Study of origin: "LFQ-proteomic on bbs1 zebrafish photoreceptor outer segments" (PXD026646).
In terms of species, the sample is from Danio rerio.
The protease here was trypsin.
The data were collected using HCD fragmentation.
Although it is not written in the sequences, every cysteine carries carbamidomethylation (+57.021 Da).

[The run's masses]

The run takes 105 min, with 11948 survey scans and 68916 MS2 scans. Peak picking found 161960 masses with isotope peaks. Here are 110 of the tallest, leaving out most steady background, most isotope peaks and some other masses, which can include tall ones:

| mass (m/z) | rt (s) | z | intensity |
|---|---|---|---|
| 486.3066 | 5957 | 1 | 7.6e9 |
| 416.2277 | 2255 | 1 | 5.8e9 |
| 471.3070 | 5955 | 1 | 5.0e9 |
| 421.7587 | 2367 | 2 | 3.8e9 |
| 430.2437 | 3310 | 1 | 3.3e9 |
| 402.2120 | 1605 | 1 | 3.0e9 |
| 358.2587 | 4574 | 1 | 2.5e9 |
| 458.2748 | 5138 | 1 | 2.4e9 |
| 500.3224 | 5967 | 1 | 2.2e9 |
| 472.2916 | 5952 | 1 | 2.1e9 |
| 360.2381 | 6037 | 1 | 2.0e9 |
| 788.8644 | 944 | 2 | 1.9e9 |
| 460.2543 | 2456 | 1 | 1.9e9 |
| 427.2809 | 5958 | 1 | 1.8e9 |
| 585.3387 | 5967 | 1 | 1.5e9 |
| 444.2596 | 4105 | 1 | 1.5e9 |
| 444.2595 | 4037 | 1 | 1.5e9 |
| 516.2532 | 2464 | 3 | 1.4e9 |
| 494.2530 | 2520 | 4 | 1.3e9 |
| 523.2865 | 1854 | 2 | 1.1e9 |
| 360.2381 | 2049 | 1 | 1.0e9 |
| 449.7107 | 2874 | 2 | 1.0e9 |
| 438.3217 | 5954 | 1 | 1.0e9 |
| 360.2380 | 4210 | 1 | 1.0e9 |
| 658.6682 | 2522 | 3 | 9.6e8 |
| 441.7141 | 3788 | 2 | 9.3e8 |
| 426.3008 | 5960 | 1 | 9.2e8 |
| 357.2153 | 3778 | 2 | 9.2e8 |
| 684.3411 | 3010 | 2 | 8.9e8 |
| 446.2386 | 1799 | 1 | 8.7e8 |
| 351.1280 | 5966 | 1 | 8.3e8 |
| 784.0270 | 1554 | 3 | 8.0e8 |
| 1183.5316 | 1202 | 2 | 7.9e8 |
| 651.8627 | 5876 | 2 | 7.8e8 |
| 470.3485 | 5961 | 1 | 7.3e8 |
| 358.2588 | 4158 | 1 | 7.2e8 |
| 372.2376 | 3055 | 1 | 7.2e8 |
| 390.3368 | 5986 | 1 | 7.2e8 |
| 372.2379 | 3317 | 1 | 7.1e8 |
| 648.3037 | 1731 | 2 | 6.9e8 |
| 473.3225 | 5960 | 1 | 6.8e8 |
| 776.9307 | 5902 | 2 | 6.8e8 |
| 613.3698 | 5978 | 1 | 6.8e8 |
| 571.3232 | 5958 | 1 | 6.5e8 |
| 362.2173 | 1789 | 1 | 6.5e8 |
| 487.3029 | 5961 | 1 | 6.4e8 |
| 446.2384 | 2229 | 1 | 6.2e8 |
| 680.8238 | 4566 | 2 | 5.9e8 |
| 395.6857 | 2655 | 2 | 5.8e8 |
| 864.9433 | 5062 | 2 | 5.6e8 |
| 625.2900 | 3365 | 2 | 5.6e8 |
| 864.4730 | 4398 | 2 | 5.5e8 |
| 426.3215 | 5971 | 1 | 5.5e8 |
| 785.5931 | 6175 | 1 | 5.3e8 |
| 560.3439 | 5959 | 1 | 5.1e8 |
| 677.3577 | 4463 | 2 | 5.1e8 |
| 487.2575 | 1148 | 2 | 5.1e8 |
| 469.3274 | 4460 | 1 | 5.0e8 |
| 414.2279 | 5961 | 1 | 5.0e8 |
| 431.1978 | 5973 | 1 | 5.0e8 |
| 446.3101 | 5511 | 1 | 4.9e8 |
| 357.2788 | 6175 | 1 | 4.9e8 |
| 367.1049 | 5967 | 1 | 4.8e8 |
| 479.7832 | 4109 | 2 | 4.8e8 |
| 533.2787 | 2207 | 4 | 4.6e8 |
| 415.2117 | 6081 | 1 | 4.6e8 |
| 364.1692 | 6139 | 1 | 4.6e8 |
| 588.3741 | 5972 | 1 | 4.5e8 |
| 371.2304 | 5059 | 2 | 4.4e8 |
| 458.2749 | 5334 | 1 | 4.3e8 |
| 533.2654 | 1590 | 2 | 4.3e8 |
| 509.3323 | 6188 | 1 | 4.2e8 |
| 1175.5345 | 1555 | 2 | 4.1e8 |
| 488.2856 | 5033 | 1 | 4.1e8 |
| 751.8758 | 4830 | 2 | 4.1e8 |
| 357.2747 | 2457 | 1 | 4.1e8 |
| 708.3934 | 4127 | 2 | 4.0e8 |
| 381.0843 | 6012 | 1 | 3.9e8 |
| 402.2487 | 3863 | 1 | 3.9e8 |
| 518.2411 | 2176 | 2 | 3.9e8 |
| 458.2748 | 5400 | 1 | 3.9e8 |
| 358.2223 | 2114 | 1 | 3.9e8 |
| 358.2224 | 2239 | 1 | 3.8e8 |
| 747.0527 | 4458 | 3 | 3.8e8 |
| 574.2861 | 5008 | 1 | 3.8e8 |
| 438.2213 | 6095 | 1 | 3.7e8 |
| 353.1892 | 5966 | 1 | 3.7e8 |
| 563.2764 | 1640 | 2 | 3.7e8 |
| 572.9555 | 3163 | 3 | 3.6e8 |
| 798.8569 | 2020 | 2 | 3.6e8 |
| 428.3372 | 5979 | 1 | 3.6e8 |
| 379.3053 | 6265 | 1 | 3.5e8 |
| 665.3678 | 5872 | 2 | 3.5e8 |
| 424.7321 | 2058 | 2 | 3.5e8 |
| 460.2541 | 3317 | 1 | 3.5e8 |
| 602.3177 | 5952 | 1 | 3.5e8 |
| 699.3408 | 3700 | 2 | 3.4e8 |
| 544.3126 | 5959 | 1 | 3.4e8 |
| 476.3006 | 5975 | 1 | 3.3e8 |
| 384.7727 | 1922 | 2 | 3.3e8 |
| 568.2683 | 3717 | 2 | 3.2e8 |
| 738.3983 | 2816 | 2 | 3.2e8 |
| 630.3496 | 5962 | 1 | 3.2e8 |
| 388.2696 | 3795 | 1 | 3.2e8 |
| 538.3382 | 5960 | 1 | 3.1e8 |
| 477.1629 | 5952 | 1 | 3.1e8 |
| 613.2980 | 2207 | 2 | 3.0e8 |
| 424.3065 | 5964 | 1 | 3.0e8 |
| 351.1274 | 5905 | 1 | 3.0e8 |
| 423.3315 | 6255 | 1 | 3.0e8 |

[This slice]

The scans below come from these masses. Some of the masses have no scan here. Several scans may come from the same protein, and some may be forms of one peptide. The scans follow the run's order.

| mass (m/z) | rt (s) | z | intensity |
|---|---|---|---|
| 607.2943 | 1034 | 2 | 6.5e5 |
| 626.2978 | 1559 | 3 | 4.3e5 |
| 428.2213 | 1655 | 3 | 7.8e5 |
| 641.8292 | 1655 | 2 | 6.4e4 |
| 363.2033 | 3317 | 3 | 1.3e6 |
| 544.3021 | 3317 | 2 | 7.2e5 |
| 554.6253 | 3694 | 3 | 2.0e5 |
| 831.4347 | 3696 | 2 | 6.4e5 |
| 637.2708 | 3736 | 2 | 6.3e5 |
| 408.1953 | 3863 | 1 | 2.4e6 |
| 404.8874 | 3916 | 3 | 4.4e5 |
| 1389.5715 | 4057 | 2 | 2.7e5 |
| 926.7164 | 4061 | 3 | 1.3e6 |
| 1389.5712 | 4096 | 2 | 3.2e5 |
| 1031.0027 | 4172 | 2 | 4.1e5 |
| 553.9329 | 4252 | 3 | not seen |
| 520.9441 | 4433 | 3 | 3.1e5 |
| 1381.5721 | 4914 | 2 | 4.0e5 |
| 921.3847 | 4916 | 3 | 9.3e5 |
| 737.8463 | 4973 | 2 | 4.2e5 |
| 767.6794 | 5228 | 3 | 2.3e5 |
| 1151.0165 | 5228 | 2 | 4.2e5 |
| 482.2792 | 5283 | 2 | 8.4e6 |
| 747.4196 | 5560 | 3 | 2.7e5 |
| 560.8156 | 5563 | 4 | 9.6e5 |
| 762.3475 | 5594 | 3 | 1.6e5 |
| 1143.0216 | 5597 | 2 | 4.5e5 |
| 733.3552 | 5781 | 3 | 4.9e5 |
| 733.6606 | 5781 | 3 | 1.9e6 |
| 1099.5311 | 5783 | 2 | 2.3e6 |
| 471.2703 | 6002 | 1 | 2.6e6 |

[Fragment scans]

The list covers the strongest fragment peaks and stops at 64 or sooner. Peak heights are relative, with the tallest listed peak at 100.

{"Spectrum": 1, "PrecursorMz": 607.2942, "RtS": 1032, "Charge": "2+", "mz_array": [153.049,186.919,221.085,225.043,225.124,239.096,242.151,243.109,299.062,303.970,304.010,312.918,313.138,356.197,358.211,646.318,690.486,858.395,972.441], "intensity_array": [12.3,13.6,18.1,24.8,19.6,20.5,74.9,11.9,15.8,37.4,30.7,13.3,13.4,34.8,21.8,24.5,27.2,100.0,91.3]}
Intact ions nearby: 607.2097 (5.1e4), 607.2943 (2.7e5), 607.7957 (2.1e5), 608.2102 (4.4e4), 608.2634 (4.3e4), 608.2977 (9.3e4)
Matched peaks: [(358.211, "y3 +PNK"), (646.318, "y6 +SSN"), (858.395, "y8 +PD"), (972.441, "y9 +N"), (242.151, "b2 +LQ"), (356.197, "b3 +N"), (225.124, "b2-NH3"), (243.109, "int(QN)")]
Candidates, best first:
- LQNPDSSNPNK	90%
Source protein: Transferrin receptor protein 1 (tfr1b, A0AB32TIL0)

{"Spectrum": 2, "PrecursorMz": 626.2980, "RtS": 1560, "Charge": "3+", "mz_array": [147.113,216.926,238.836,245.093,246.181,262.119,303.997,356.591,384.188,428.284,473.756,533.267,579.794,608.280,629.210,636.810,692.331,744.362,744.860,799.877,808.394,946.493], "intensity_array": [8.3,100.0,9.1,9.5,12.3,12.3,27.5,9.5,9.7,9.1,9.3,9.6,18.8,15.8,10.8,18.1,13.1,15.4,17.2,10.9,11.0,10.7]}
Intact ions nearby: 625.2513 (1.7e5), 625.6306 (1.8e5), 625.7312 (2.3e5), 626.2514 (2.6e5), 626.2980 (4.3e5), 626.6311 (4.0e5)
Matched peaks: [(147.113, "y1 +K"), (246.181, "y2 +V"), (946.493, "y9"), (473.756, "y9²⁺"), (579.794, "y11²⁺ +PD"), (636.810, "y12²⁺ +N"), (744.362, "y14²⁺ +SQ"), (808.394, "y15²⁺ +Q"), (262.119, "b2 +FN"), (692.331, "y13-NH3²⁺"), (799.877, "y15-NH3²⁺"), (245.093, "b2-NH3"), (744.860, "y14²⁺ M+1")]
Candidates, best first:
- FNQSQNPDGDGSRVEVK	90%
Source protein: Transferrin receptor protein 1 (tfr1b, A0AB32TIL0)

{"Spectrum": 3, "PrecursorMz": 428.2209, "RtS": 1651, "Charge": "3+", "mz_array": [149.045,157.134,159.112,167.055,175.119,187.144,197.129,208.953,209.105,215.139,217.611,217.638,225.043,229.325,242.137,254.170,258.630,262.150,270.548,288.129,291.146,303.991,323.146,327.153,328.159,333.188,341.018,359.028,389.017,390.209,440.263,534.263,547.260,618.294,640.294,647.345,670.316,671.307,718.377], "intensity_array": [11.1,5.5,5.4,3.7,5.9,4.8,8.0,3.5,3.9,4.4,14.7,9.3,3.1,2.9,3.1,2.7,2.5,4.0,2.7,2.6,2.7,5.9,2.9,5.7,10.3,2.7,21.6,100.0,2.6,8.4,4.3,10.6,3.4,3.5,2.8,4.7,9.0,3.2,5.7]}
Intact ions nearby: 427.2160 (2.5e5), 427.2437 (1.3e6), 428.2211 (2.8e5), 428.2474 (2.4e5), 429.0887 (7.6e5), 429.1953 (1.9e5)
Matched peaks: [(175.119, "y1 +R"), (262.150, "y2 +S"), (333.188, "y3 +A"), (390.209, "y4 +G"), (534.263, "y6 +GS"), (647.345, "y7 +L"), (718.377, "y8 +A"), (258.630, "y6-H2O²⁺"), (547.260, "b5-H2O"), (618.294, "b6-H2O"), (215.139, "a2")]
Candidates, best first:
- ELNAHALGSGASR	99%
Source protein: Secretory carrier-associated membrane protein (scamp3, Q5U3I3)

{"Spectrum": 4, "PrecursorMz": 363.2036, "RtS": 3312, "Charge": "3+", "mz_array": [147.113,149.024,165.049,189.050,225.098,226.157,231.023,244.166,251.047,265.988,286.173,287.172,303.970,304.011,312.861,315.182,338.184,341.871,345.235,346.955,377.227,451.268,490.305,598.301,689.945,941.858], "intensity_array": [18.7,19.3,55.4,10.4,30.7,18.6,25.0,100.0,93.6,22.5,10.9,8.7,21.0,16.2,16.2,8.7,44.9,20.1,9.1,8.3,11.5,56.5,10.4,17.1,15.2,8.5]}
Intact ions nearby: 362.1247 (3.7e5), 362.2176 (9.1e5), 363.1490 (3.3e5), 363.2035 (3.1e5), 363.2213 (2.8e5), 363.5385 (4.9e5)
Matched peaks: [(147.113, "y1 +K"), (244.166, "y2 +P"), (490.305, "y4 +FV"), (225.098, "b2 +SH"), (338.184, "b3 +I"), (451.268, "b4 +L"), (598.301, "b5 +M[Oxidation]"), (226.157, "y2-H2O"), (341.871, "precursor-CH4SO³⁺")]
Candidates, best first:
- SHILM[Oxidation]FVPK	99%
Source protein: Protein disulfide-isomerase (p4hb, A0A0R4IPV5)

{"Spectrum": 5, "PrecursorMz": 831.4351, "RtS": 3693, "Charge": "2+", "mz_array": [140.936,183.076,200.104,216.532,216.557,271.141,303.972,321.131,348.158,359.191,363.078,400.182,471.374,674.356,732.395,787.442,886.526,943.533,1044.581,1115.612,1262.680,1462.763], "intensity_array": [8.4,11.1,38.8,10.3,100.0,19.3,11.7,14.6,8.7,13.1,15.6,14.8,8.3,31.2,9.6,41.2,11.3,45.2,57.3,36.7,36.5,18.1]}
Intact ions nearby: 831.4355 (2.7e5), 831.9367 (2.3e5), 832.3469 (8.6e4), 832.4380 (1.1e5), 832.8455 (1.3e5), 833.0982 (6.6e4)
Matched peaks: [(674.356, "y6"), (787.442, "y7 +L"), (943.533, "y9 +GV"), (1044.581, "y10 +T"), (1115.612, "y11 +A"), (1262.680, "y12 +F"), (1462.763, "y14 +AE"), (200.104, "b2 +AQ"), (271.141, "b3 +A"), (400.182, "b4 +E"), (183.076, "b2-NH3"), (348.158, "int(AEF)")]
Candidates, best first:
- AQAEFATGVLSNQAVR	99%
Source protein: Secretory carrier-associated membrane protein (scamp3, Q5U3I3)

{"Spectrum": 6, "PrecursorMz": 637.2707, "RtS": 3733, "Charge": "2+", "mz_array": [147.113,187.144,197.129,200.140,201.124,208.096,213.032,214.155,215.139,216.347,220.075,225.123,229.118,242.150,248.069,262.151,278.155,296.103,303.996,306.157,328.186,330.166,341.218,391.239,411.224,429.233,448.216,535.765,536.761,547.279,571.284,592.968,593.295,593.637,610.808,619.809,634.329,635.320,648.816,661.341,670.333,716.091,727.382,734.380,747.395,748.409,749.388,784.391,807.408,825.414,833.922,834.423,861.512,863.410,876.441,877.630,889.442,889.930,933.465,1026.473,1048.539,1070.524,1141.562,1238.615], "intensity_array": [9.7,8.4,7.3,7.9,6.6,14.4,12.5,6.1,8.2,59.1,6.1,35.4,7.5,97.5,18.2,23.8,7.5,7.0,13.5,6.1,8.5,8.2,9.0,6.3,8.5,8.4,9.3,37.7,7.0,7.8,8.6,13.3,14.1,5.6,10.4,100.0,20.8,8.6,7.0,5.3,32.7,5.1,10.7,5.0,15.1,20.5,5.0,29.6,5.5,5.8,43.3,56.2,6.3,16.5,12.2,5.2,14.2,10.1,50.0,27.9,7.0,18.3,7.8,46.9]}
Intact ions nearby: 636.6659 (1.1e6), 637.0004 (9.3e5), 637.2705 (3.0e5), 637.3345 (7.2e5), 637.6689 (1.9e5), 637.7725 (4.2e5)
Matched peaks: [(147.113, "y1 +K"), (278.155, "y2 +M"), (391.239, "y3 +L"), (634.329, "y5 +GW"), (863.410, "y7 +ND"), (1026.473, "y8 +Y"), (248.069, "b2 +SC"), (220.075, "a2")]
Candidates, best first:
- SCYNDGWLMK	90%
Source protein: Glycine cleavage system H protein (gcsha, Q5BJB5)

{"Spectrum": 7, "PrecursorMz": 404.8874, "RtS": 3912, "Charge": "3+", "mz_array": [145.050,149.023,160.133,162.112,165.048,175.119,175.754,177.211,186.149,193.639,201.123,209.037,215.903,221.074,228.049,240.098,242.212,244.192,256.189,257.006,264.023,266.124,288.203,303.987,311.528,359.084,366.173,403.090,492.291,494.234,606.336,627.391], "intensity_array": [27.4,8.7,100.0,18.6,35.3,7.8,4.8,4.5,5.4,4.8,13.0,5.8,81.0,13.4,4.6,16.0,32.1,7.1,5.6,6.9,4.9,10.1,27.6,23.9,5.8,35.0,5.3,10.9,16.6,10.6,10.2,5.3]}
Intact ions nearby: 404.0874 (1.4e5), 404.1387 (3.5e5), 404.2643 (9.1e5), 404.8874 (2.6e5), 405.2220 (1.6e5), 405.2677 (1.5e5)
Matched peaks: [(175.119, "y1 +R"), (288.203, "y2 +L"), (492.291, "y4 +GF"), (606.336, "y5 +N"), (366.173, "b3 +DIH"), (494.234, "b4 +Q"), (201.123, "a2")]
Candidates, best first:
- DIHQLNGFLR	99%
Source protein: Dipeptidyl peptidase 2 (dpp7, Q5CZT1)

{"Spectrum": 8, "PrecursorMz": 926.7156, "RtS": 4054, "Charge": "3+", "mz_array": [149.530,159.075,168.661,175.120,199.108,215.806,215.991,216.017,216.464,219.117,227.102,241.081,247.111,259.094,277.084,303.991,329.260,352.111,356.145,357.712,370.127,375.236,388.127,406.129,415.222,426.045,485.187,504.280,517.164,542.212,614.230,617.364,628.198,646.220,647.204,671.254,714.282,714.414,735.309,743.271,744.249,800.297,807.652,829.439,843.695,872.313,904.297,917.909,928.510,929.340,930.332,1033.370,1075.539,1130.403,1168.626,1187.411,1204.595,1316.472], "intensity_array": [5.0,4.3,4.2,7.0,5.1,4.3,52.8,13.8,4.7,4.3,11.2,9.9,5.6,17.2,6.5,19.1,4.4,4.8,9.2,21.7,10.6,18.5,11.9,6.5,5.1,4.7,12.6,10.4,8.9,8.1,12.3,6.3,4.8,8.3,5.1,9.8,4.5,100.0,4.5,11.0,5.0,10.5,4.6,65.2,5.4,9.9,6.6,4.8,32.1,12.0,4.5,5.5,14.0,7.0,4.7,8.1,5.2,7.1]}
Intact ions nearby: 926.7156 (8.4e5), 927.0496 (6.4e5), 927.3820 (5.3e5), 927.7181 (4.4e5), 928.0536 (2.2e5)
Matched peaks: [(175.120, "y1 +R"), (375.236, "y3 +TV"), (504.280, "y4 +E"), (617.364, "y5 +L"), (714.414, "y6 +P"), (357.712, "y6²⁺"), (829.439, "y7 +D"), (415.222, "y7²⁺"), (928.510, "y8 +V"), (1075.539, "y9 +M[Oxidation]"), (1204.595, "y10 +E"), (542.212, "b5"), (671.254, "b6 +E"), (800.297, "b7 +E"), (929.340, "b8 +E"), (1187.411, "b10 +EE"), (1316.472, "b11 +E"), (159.075, "a2"), (199.108, "int(EP-CO)"), (219.117, "int(M[Oxidation]V-CO)"), (227.102, "int(EP)"), (241.081, "int(EE-H2O)"), (247.111, "int(M[Oxidation]V)"), (259.094, "int(EE)"), (277.084, "int(EM[Oxidation])"), (356.145, "int(EPE)"), (406.129, "int(EEM[Oxidation])"), (485.187, "int(EPEE)"), (614.230, "int(PEEEE)"), (743.271, "int(PEEEEE)")]
Candidates, best first:
- GEPEEEEEEEEEEEM[Oxidation]VDPLETVR	99%
Source protein: Cytochrome b-c1 complex subunit 6 (uqcrh, Q3B750)

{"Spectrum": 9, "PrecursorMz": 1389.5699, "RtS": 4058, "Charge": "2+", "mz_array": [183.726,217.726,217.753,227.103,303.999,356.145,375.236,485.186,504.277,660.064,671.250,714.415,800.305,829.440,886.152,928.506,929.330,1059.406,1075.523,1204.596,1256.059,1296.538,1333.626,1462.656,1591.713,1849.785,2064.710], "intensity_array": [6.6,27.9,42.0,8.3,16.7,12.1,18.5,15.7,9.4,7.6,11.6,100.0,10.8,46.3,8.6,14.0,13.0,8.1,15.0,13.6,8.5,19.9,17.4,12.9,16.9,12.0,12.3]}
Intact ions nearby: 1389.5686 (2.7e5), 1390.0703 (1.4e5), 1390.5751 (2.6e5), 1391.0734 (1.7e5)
The same neutral mass as scan 8, at another charge and at about the same time. Recurring here: that scan's b7, b8, y3, y4, y6, y7, y8 and y10.
Matched peaks: [(375.236, "y3 +TVR"), (504.277, "y4 +E"), (714.415, "y6 +PL"), (829.440, "y7 +D"), (928.506, "y8 +V"), (1204.596, "y10 +EM[Oxidation]"), (1333.626, "y11 +E"), (1462.656, "y12 +E"), (1591.713, "y13 +E"), (1849.785, "y15 +EE"), (1296.538, "y21²⁺"), (671.250, "b6"), (800.305, "b7 +E"), (929.330, "b8 +E"), (2064.710, "b17"), (227.103, "int(EP)"), (356.145, "int(EPE)"), (485.186, "int(EPEE)")]
Candidates, best first:
- GEPEEEEEEEEEEEM[Oxidation]VDPLETVR	99%
Source protein: Cytochrome b-c1 complex subunit 6 (uqcrh, Q3B750)

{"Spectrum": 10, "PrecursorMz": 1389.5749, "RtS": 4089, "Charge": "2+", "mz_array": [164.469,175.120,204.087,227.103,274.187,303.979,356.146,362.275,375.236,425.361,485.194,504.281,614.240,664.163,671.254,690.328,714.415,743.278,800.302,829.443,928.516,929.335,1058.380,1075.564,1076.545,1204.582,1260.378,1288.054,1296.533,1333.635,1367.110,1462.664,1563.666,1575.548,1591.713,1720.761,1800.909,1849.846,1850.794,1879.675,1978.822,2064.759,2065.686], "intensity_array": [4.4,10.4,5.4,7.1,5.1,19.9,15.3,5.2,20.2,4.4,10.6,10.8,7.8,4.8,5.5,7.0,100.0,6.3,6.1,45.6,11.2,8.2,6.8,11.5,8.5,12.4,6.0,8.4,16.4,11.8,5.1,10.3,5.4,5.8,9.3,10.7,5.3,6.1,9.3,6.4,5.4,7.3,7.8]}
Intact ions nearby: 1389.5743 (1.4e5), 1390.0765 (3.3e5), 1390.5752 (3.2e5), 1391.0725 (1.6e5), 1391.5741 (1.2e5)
Same precursor as scan 9. Shared peaks include scan 9's y6, y7, y8, y10, y11, y12, y13 and y21²⁺.
Matched peaks: [(175.120, "y1 +R"), (274.187, "y2 +V"), (375.236, "y3 +T"), (504.281, "y4 +E"), (714.415, "y6 +PL"), (829.443, "y7 +D"), (928.516, "y8 +V"), (1075.564, "y9 +M[Oxidation]"), (1204.582, "y10 +E"), (1333.635, "y11 +E"), (1462.664, "y12 +E"), (1591.713, "y13 +E"), (1720.761, "y14 +E"), (1978.822, "y16 +EE"), (1296.533, "y21²⁺"), (671.254, "b6"), (800.302, "b7 +E"), (929.335, "b8 +E"), (1058.380, "b9 +E"), (2064.759, "b17"), (227.103, "int(EP)"), (356.146, "int(EPE)"), (743.278, "int(PEEEEE)")]
Candidates, best first:
- GEPEEEEEEEEEEEM[Oxidation]VDPLETVR	99%
Source protein: Cytochrome b-c1 complex subunit 6 (uqcrh, Q3B750)

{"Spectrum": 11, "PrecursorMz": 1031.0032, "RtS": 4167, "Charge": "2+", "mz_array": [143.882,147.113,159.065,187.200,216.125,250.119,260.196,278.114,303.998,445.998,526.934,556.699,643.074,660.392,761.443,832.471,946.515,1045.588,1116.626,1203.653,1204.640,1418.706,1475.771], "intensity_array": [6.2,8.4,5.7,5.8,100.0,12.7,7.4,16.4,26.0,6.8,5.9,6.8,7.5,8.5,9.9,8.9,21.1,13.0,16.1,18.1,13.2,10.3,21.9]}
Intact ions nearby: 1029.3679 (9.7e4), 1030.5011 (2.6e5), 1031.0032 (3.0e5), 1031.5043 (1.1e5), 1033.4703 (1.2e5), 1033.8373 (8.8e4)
Matched peaks: [(147.113, "y1 +K"), (260.196, "y2 +L"), (660.392, "y6"), (761.443, "y7 +T"), (832.471, "y8 +A"), (946.515, "y9 +N"), (1045.588, "y10 +V"), (1116.626, "y11 +A"), (1203.653, "y12 +S"), (1475.771, "y15 +GSQ"), (278.114, "b2 +NY"), (250.119, "a2")]
Candidates, best first:
- NYGSYGSQSAVNATTADLLK picked at isotope +1	99%
Source protein: Secretory carrier-associated membrane protein (scamp3, Q5U3I3)

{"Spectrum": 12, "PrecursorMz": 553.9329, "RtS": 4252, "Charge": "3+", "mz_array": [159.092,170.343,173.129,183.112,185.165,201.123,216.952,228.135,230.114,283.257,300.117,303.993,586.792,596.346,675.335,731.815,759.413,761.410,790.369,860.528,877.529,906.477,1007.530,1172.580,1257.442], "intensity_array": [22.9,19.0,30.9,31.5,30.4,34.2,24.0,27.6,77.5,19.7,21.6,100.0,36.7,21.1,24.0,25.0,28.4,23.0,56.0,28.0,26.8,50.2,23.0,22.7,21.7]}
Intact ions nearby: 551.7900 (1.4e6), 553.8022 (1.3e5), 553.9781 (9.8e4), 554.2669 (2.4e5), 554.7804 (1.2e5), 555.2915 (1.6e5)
Matched peaks: [(675.335, "y5"), (790.369, "y6 +D"), (1172.580, "y9 +PWV"), (586.792, "y9²⁺"), (228.135, "b2 +LN"), (159.092, "immonium W")]
Candidates, best first:
- LNMEPWVDEHYVK	90%
Source protein: Transferrin receptor protein 1 (tfr1b, A0AB32TIL0)

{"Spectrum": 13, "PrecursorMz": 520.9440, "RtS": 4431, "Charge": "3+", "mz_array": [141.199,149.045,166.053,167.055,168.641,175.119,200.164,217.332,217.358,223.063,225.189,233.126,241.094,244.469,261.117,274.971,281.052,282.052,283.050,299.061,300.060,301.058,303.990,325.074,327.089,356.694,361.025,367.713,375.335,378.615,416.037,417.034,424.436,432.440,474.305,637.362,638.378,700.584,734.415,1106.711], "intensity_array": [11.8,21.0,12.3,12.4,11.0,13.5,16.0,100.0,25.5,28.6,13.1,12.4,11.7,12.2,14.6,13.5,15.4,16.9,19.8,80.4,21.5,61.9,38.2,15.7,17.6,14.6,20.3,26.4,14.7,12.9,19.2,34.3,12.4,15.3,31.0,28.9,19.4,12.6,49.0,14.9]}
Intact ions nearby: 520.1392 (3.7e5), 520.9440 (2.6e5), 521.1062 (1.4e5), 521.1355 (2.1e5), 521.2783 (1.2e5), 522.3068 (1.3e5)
Matched peaks: [(175.119, "y1 +R"), (474.305, "y4 +VSI"), (637.362, "y5 +Y"), (734.415, "y6 +P"), (367.713, "y6²⁺")]
Candidates, best first:
- VEHNFLSPYVSIR	90%
Source protein: Transferrin receptor protein 1 (tfr1b, A0AB32TIL0)

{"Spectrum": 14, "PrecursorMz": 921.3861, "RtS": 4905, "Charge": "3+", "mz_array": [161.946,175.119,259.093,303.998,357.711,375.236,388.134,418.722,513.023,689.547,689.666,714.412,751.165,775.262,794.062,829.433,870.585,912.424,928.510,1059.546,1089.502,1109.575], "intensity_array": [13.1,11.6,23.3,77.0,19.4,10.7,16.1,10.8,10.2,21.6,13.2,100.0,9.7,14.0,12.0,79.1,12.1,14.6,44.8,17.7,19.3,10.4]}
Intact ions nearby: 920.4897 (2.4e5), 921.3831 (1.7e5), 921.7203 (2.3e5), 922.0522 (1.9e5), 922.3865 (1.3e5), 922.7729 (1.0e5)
Compared with scan 8, this peptide measures about 15.99 Da lighter. The peaks in common include that scan's y1, y3, y6, y6²⁺, y7 and y8. Shifted by that mass: that scan's y9 to 1059.546.
Matched peaks: [(175.119, "y1 +R"), (375.236, "y3 +TV"), (714.412, "y6 +PLE"), (357.711, "y6²⁺"), (829.433, "y7 +D"), (928.510, "y8 +V"), (1059.546, "y9 +M"), (259.093, "int(EE)"), (388.134, "int(EEE)")]
Candidates, best first:
- GEPEEEEEEEEEEEMVDPLETVR	90%
Source protein: Cytochrome b-c1 complex subunit 6 (uqcrh, Q3B750)

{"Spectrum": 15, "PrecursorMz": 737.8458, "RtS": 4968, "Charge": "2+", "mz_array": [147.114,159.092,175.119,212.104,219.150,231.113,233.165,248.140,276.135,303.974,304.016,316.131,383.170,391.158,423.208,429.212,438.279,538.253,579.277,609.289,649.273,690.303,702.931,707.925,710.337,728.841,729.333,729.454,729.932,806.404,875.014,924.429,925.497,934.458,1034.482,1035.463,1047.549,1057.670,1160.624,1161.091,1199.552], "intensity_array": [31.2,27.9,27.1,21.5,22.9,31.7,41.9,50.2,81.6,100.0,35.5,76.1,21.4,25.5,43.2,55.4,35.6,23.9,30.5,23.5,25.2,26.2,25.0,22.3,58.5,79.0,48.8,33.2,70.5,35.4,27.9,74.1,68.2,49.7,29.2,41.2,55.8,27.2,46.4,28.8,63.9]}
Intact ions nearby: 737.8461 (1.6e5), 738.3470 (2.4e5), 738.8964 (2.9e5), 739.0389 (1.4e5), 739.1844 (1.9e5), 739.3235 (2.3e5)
Matched peaks: [(147.114, "y1 +K"), (538.253, "y4 +DFE"), (609.289, "y5 +A"), (710.337, "y6 +T"), (924.429, "y8 +DV"), (276.135, "b2 +QF"), (423.208, "b3 +F"), (1199.552, "b10"), (1034.482, "y9-H2O"), (1035.463, "y9-NH3"), (649.273, "b5-NH3"), (248.140, "a2"), (728.841, "precursor-H2O²⁺"), (729.333, "precursor-NH3²⁺")]
Candidates, best first:
- QFFQDVTADFEK	99%
Source protein: Dipeptidyl peptidase 2 (dpp7, Q5CZT1)

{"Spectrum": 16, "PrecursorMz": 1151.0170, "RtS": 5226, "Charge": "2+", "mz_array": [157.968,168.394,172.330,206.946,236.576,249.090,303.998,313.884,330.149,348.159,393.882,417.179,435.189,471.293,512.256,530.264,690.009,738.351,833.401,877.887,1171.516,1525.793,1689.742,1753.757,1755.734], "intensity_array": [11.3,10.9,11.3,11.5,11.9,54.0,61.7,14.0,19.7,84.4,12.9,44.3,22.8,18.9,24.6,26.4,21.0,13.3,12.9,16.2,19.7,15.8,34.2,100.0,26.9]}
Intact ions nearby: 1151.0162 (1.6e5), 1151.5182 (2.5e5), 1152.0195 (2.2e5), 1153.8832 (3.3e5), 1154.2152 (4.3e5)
Matched peaks: [(738.351, "y6"), (1753.757, "y15"), (249.090, "b2 +M[Oxidation]T"), (348.159, "b3 +V"), (435.189, "b4 +S"), (330.149, "b3-H2O"), (417.179, "b4-H2O"), (530.264, "b5-H2O")]
Candidates, best first:
- M[Oxidation]TVSIPEELDGLM[Oxidation]DEAAYER	90%
Source protein: Glycine cleavage system H protein (gcsha, Q5BJB5)

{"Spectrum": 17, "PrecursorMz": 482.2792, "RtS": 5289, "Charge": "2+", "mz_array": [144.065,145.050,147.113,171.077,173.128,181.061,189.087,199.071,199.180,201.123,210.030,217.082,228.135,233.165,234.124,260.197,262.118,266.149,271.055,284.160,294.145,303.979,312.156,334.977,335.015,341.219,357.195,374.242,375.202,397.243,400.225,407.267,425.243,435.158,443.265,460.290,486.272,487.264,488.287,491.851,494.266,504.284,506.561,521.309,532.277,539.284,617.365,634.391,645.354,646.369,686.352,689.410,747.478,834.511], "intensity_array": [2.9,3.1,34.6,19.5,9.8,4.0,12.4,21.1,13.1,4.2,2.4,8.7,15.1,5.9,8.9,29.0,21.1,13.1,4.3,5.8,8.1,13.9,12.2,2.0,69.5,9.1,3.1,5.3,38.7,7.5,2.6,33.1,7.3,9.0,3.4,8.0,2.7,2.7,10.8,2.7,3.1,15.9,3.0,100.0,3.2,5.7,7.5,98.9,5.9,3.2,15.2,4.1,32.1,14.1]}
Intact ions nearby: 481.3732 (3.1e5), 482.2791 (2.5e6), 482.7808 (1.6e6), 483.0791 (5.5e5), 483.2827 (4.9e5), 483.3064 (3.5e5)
Matched peaks: [(147.113, "y1 +K"), (260.197, "y2 +I"), (407.267, "y3 +F"), (521.309, "y4 +N"), (634.391, "y5 +L"), (747.478, "y6 +L"), (374.242, "y6²⁺"), (834.511, "y7 +S"), (217.082, "b2 +ES"), (504.284, "y4-NH3"), (617.365, "y5-NH3"), (199.071, "b2-H2O"), (312.156, "b3-H2O"), (425.243, "b4-H2O"), (539.284, "b5-H2O"), (686.352, "b6-H2O"), (189.087, "a2"), (173.128, "int(SL-CO)"), (201.123, "int(SL)"), (228.135, "int(LN)"), (234.124, "int(NF-CO)"), (262.118, "int(NF)"), (341.219, "int(LLN)"), (375.202, "int(LNF)"), (488.287, "int(LLNF)")]
Candidates, best first:
- ESLLNFIK	99%
Source protein: Protein disulfide-isomerase (p4hb, A0A0R4IPV5)

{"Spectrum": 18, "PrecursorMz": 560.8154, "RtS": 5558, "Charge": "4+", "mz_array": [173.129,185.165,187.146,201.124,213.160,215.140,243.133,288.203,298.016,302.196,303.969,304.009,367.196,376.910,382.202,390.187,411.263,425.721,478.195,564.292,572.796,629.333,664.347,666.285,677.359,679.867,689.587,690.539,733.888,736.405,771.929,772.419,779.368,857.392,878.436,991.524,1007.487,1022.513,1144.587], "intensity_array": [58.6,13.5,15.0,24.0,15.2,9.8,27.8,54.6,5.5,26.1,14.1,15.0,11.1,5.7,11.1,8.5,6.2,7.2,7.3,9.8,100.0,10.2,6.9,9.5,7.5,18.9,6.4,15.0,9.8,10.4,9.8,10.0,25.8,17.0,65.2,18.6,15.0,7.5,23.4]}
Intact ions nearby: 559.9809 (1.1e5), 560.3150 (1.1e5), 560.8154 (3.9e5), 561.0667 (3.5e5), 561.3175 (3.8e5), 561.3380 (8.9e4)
Matched peaks: [(288.203, "y2 +LR"), (1144.587, "y10"), (572.796, "y10²⁺"), (382.202, "y10³⁺"), (629.333, "y11²⁺ +I"), (679.867, "y12²⁺ +T"), (736.405, "y13²⁺ +I"), (771.929, "y14²⁺ +A"), (201.124, "b2 +SL"), (772.419, "y6-H2O"), (564.292, "y10-NH3²⁺"), (367.196, "b4-H2O"), (173.129, "a2"), (187.146, "int(IT-CO)"), (215.140, "int(IT)"), (411.263, "int(PSLI)")]
Candidates, best first:
- SLSPSLIAITIPEGAHHLDLR	90%
Source protein: Dipeptidyl peptidase 2 (dpp7, Q5CZT1)

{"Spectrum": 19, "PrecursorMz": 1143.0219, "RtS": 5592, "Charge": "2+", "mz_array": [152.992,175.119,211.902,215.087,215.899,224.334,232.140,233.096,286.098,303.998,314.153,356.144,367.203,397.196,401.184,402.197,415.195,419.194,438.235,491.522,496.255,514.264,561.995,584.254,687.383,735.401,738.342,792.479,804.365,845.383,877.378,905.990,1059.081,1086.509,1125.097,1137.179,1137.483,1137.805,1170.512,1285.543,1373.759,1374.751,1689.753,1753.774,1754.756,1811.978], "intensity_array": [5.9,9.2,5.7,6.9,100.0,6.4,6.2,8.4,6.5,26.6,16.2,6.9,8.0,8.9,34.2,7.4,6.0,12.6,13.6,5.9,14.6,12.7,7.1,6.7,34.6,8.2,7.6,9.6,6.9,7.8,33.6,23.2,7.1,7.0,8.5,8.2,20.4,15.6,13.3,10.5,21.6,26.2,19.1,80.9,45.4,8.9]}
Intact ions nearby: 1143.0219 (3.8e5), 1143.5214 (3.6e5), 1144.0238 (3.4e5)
Relative to scan 16, this peptide measures about 15.99 Da lighter. Recurring here: scan 16's y6 and y15. Moved by the same mass: scan 16's b2 to 233.096, b4 to 419.194.
Matched peaks: [(175.119, "y1 +R"), (738.342, "y6"), (1170.512, "y10"), (1285.543, "y11 +D"), (1753.774, "y15"), (877.378, "y15²⁺"), (233.096, "b2 +MT"), (419.194, "b4 +VS"), (1689.753, "y15-CH4SO"), (845.383, "y15-CH4SO²⁺"), (215.087, "b2-H2O"), (314.153, "b3-H2O"), (401.184, "b4-H2O"), (514.264, "b5-H2O"), (356.144, "int(PEE)"), (584.254, "int(PEELD)")]
Candidates, best first:
- MTVSIPEELDGLM[Oxidation]DEAAYER	90%
Source protein: Glycine cleavage system H protein (gcsha, Q5BJB5)

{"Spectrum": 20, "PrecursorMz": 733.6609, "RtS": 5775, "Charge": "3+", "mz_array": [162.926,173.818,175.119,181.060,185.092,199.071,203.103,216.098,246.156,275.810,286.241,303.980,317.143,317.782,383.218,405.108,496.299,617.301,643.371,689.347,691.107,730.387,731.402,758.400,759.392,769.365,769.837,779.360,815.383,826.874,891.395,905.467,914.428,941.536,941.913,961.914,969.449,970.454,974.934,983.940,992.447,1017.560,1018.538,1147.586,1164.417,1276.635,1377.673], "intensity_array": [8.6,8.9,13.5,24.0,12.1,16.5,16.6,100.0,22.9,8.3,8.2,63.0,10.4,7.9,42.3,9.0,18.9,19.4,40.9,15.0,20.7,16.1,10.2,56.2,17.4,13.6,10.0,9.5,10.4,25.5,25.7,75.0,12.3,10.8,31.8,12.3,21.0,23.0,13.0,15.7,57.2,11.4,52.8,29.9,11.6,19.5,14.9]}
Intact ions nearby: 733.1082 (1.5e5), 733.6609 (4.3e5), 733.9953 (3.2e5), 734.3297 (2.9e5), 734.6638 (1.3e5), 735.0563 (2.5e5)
Matched peaks: [(175.119, "y1 +R"), (246.156, "y2 +A"), (383.218, "y3 +H"), (496.299, "y4 +L"), (643.371, "y5 +F"), (758.400, "y6 +D"), (905.467, "y7 +F"), (1018.538, "y8 +L"), (1147.586, "y9 +E"), (1276.635, "y10 +E"), (1377.673, "y11 +T"), (689.347, "y11²⁺"), (769.365, "y12²⁺ +C"), (826.874, "y13²⁺ +D"), (891.395, "y14²⁺ +E"), (941.913, "y15²⁺ +T"), (992.447, "y16²⁺ +T"), (216.098, "b2 +SQ"), (317.143, "b3 +T"), (983.940, "y16-NH3²⁺"), (199.071, "b2-NH3"), (1164.417, "b10-NH3"), (185.092, "int(TT-H2O)"), (203.103, "int(TT)"), (405.108, "int(EDC)")]
Candidates, best first:
- SQTTEDCTEELFDFLHAR	99%
Source protein: Cytochrome b-c1 complex subunit 6 (uqcrh, Q3B750)

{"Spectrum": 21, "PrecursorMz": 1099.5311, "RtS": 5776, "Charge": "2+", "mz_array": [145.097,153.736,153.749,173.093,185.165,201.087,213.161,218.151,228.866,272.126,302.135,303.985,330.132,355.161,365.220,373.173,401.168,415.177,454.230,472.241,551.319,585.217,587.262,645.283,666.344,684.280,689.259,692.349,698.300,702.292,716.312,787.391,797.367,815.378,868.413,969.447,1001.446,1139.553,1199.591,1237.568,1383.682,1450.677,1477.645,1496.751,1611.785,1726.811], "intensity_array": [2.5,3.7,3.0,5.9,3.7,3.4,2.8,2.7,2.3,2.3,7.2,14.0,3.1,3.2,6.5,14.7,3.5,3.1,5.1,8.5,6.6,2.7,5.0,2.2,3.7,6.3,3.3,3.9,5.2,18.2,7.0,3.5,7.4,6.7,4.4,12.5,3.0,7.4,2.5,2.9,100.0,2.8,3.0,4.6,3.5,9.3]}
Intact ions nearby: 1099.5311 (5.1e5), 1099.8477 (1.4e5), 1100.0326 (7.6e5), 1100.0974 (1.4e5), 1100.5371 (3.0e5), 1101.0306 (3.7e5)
Matched peaks: [(218.151, "y2 +AK"), (365.220, "y3 +F"), (551.319, "y5 +SV"), (666.344, "y6 +D"), (868.413, "y8 +SD"), (969.447, "y9 +T"), (1139.553, "y11 +GI"), (1383.682, "y13 +PF"), (692.349, "y13²⁺"), (1496.751, "y14 +I"), (1611.785, "y15 +D"), (1726.811, "y16 +D"), (173.093, "b2 +TA"), (302.135, "b3 +E"), (373.173, "b4 +A"), (472.241, "b5 +V"), (587.262, "b6 +D"), (702.292, "b7 +D"), (815.378, "b8 +I"), (355.161, "b4-H2O"), (454.230, "b5-H2O"), (684.280, "b7-H2O"), (797.367, "b8-H2O"), (145.097, "a2"), (201.087, "int(AE)"), (272.126, "int(AEA)"), (330.132, "int(VDD)"), (401.168, "int(AVDD)")]
Candidates, best first:
- TAEAVDDIPFGITSDDSVFAK	99%
Source protein: Protein disulfide-isomerase (p4hb, A0A0R4IPV5)

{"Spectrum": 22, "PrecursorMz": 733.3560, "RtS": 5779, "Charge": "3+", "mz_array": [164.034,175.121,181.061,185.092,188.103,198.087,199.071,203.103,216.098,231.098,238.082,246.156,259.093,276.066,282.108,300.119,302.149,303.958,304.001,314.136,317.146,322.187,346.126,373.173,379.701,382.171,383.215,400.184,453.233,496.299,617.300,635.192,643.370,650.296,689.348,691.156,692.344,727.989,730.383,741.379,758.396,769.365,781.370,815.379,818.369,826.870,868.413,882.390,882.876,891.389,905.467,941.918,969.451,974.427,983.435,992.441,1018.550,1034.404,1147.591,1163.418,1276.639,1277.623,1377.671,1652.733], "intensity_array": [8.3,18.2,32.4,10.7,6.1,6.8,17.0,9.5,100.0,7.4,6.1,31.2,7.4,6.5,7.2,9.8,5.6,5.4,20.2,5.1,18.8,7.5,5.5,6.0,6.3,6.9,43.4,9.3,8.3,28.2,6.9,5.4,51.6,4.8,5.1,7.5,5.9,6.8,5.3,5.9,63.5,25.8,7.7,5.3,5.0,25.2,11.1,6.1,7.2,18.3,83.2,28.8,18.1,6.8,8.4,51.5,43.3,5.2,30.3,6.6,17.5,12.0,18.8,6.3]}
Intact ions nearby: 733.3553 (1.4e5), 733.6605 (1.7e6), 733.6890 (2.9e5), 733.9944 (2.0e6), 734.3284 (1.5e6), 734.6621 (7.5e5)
The same neutral mass as scan 21, at another charge and at about the same time. Shared peaks include that scan's b4, b8, y8, y9 and y13²⁺.
Matched peaks: [(781.370, "y7"), (868.413, "y8 +S"), (969.451, "y9 +T"), (692.344, "y13²⁺"), (373.173, "b4"), (815.379, "b8")]
Candidates, best first:
- TAEAVDDIPFGITSDDSVFAK	90%
Source protein: Protein disulfide-isomerase (p4hb, A0A0R4IPV5)
Likely co-fragmented peptide: SQTTEDCTEELFDFLHAR [z=3] - y1 175.121, b2 216.098, y2 246.156, b3 317.146, y3 383.215, y4 496.299, y5 643.370, y6 758.396, y7 905.467, y8 1018.550, y9 1147.591, y10 1276.639, y13 1652.733

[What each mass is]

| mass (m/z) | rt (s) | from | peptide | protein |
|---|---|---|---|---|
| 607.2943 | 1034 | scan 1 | LQNPDSSNPNK | tfr1b |
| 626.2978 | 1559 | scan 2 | FNQSQNPDGDGSRVEVK | tfr1b |
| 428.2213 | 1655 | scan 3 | ELNAHALGSGASR | scamp3 |
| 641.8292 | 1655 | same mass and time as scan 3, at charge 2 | ELNAHALGSGASR | scamp3 |
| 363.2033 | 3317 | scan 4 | SHILM[Oxidation]FVPK | p4hb |
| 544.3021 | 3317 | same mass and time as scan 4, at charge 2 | SHILM[Oxidation]FVPK | p4hb |
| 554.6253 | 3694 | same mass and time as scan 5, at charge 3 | AQAEFATGVLSNQAVR | scamp3 |
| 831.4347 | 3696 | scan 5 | AQAEFATGVLSNQAVR | scamp3 |
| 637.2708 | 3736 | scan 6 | SCYNDGWLMK | gcsha |
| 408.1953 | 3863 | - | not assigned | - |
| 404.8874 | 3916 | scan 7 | DIHQLNGFLR | dpp7 |
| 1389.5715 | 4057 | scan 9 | GEPEEEEEEEEEEEM[Oxidation]VDPLETVR | uqcrh |
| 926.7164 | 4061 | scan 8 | GEPEEEEEEEEEEEM[Oxidation]VDPLETVR | uqcrh |
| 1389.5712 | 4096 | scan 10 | GEPEEEEEEEEEEEM[Oxidation]VDPLETVR | uqcrh |
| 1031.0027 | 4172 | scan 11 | NYGSYGSQSAVNATTADLLK picked at isotope +1 | scamp3 |
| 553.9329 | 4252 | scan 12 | LNMEPWVDEHYVK | tfr1b |
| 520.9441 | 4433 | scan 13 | VEHNFLSPYVSIR | tfr1b |
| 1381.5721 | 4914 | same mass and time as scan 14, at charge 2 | GEPEEEEEEEEEEEMVDPLETVR | uqcrh |
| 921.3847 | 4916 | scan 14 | GEPEEEEEEEEEEEMVDPLETVR | uqcrh |
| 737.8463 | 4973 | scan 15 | QFFQDVTADFEK | dpp7 |
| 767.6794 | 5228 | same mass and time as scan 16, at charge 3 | M[Oxidation]TVSIPEELDGLM[Oxidation]DEAAYER | gcsha |
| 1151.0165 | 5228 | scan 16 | M[Oxidation]TVSIPEELDGLM[Oxidation]DEAAYER | gcsha |
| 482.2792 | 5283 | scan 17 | ESLLNFIK | p4hb |
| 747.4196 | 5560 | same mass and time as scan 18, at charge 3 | SLSPSLIAITIPEGAHHLDLR | dpp7 |
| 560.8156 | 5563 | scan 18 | SLSPSLIAITIPEGAHHLDLR | dpp7 |
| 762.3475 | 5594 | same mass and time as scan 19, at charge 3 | MTVSIPEELDGLM[Oxidation]DEAAYER | gcsha |
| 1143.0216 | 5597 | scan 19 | MTVSIPEELDGLM[Oxidation]DEAAYER | gcsha |
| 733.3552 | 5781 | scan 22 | TAEAVDDIPFGITSDDSVFAK | p4hb |
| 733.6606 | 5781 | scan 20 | SQTTEDCTEELFDFLHAR | uqcrh |
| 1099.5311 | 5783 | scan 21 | TAEAVDDIPFGITSDDSVFAK | p4hb |
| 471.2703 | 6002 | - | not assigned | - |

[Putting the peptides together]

- Scans 1, 2, 12 and 13: 4 peptides of Transferrin receptor protein 1 (tfr1b, A0AB32TIL0). These scans cover residues 24-40, 186-209 and 692-704 of its 771 residues.
- Scans 3, 5 and 11: 3 peptides of Secretory carrier-associated membrane protein (scamp3, Q5U3I3). These scans cover residues 75-94, 112-124 and 307-322 of its 341 residues.
- Scans 4, 17, 21 and 22: 3 peptides of Protein disulfide-isomerase (p4hb, A0A0R4IPV5). These scans cover residues 173-193, 221-228 and 253-261 of its 509 residues.
- Scans 6, 16 and 19: 2 peptides of Glycine cleavage system H protein (gcsha, Q5BJB5). These scans cover residues 138-167 of its 174 residues.
- Scans 7, 15 and 18: 3 peptides of Dipeptidyl peptidase 2 (dpp7, Q5CZT1). These scans cover residues 219-230, 273-282 and 447-467 of its 500 residues.
- Scans 8, 9, 10, 14 and 20: 2 peptides of Cytochrome b-c1 complex subunit 6 (uqcrh, Q3B750). These scans cover residues 11-33 and 60-77 of its 90 residues.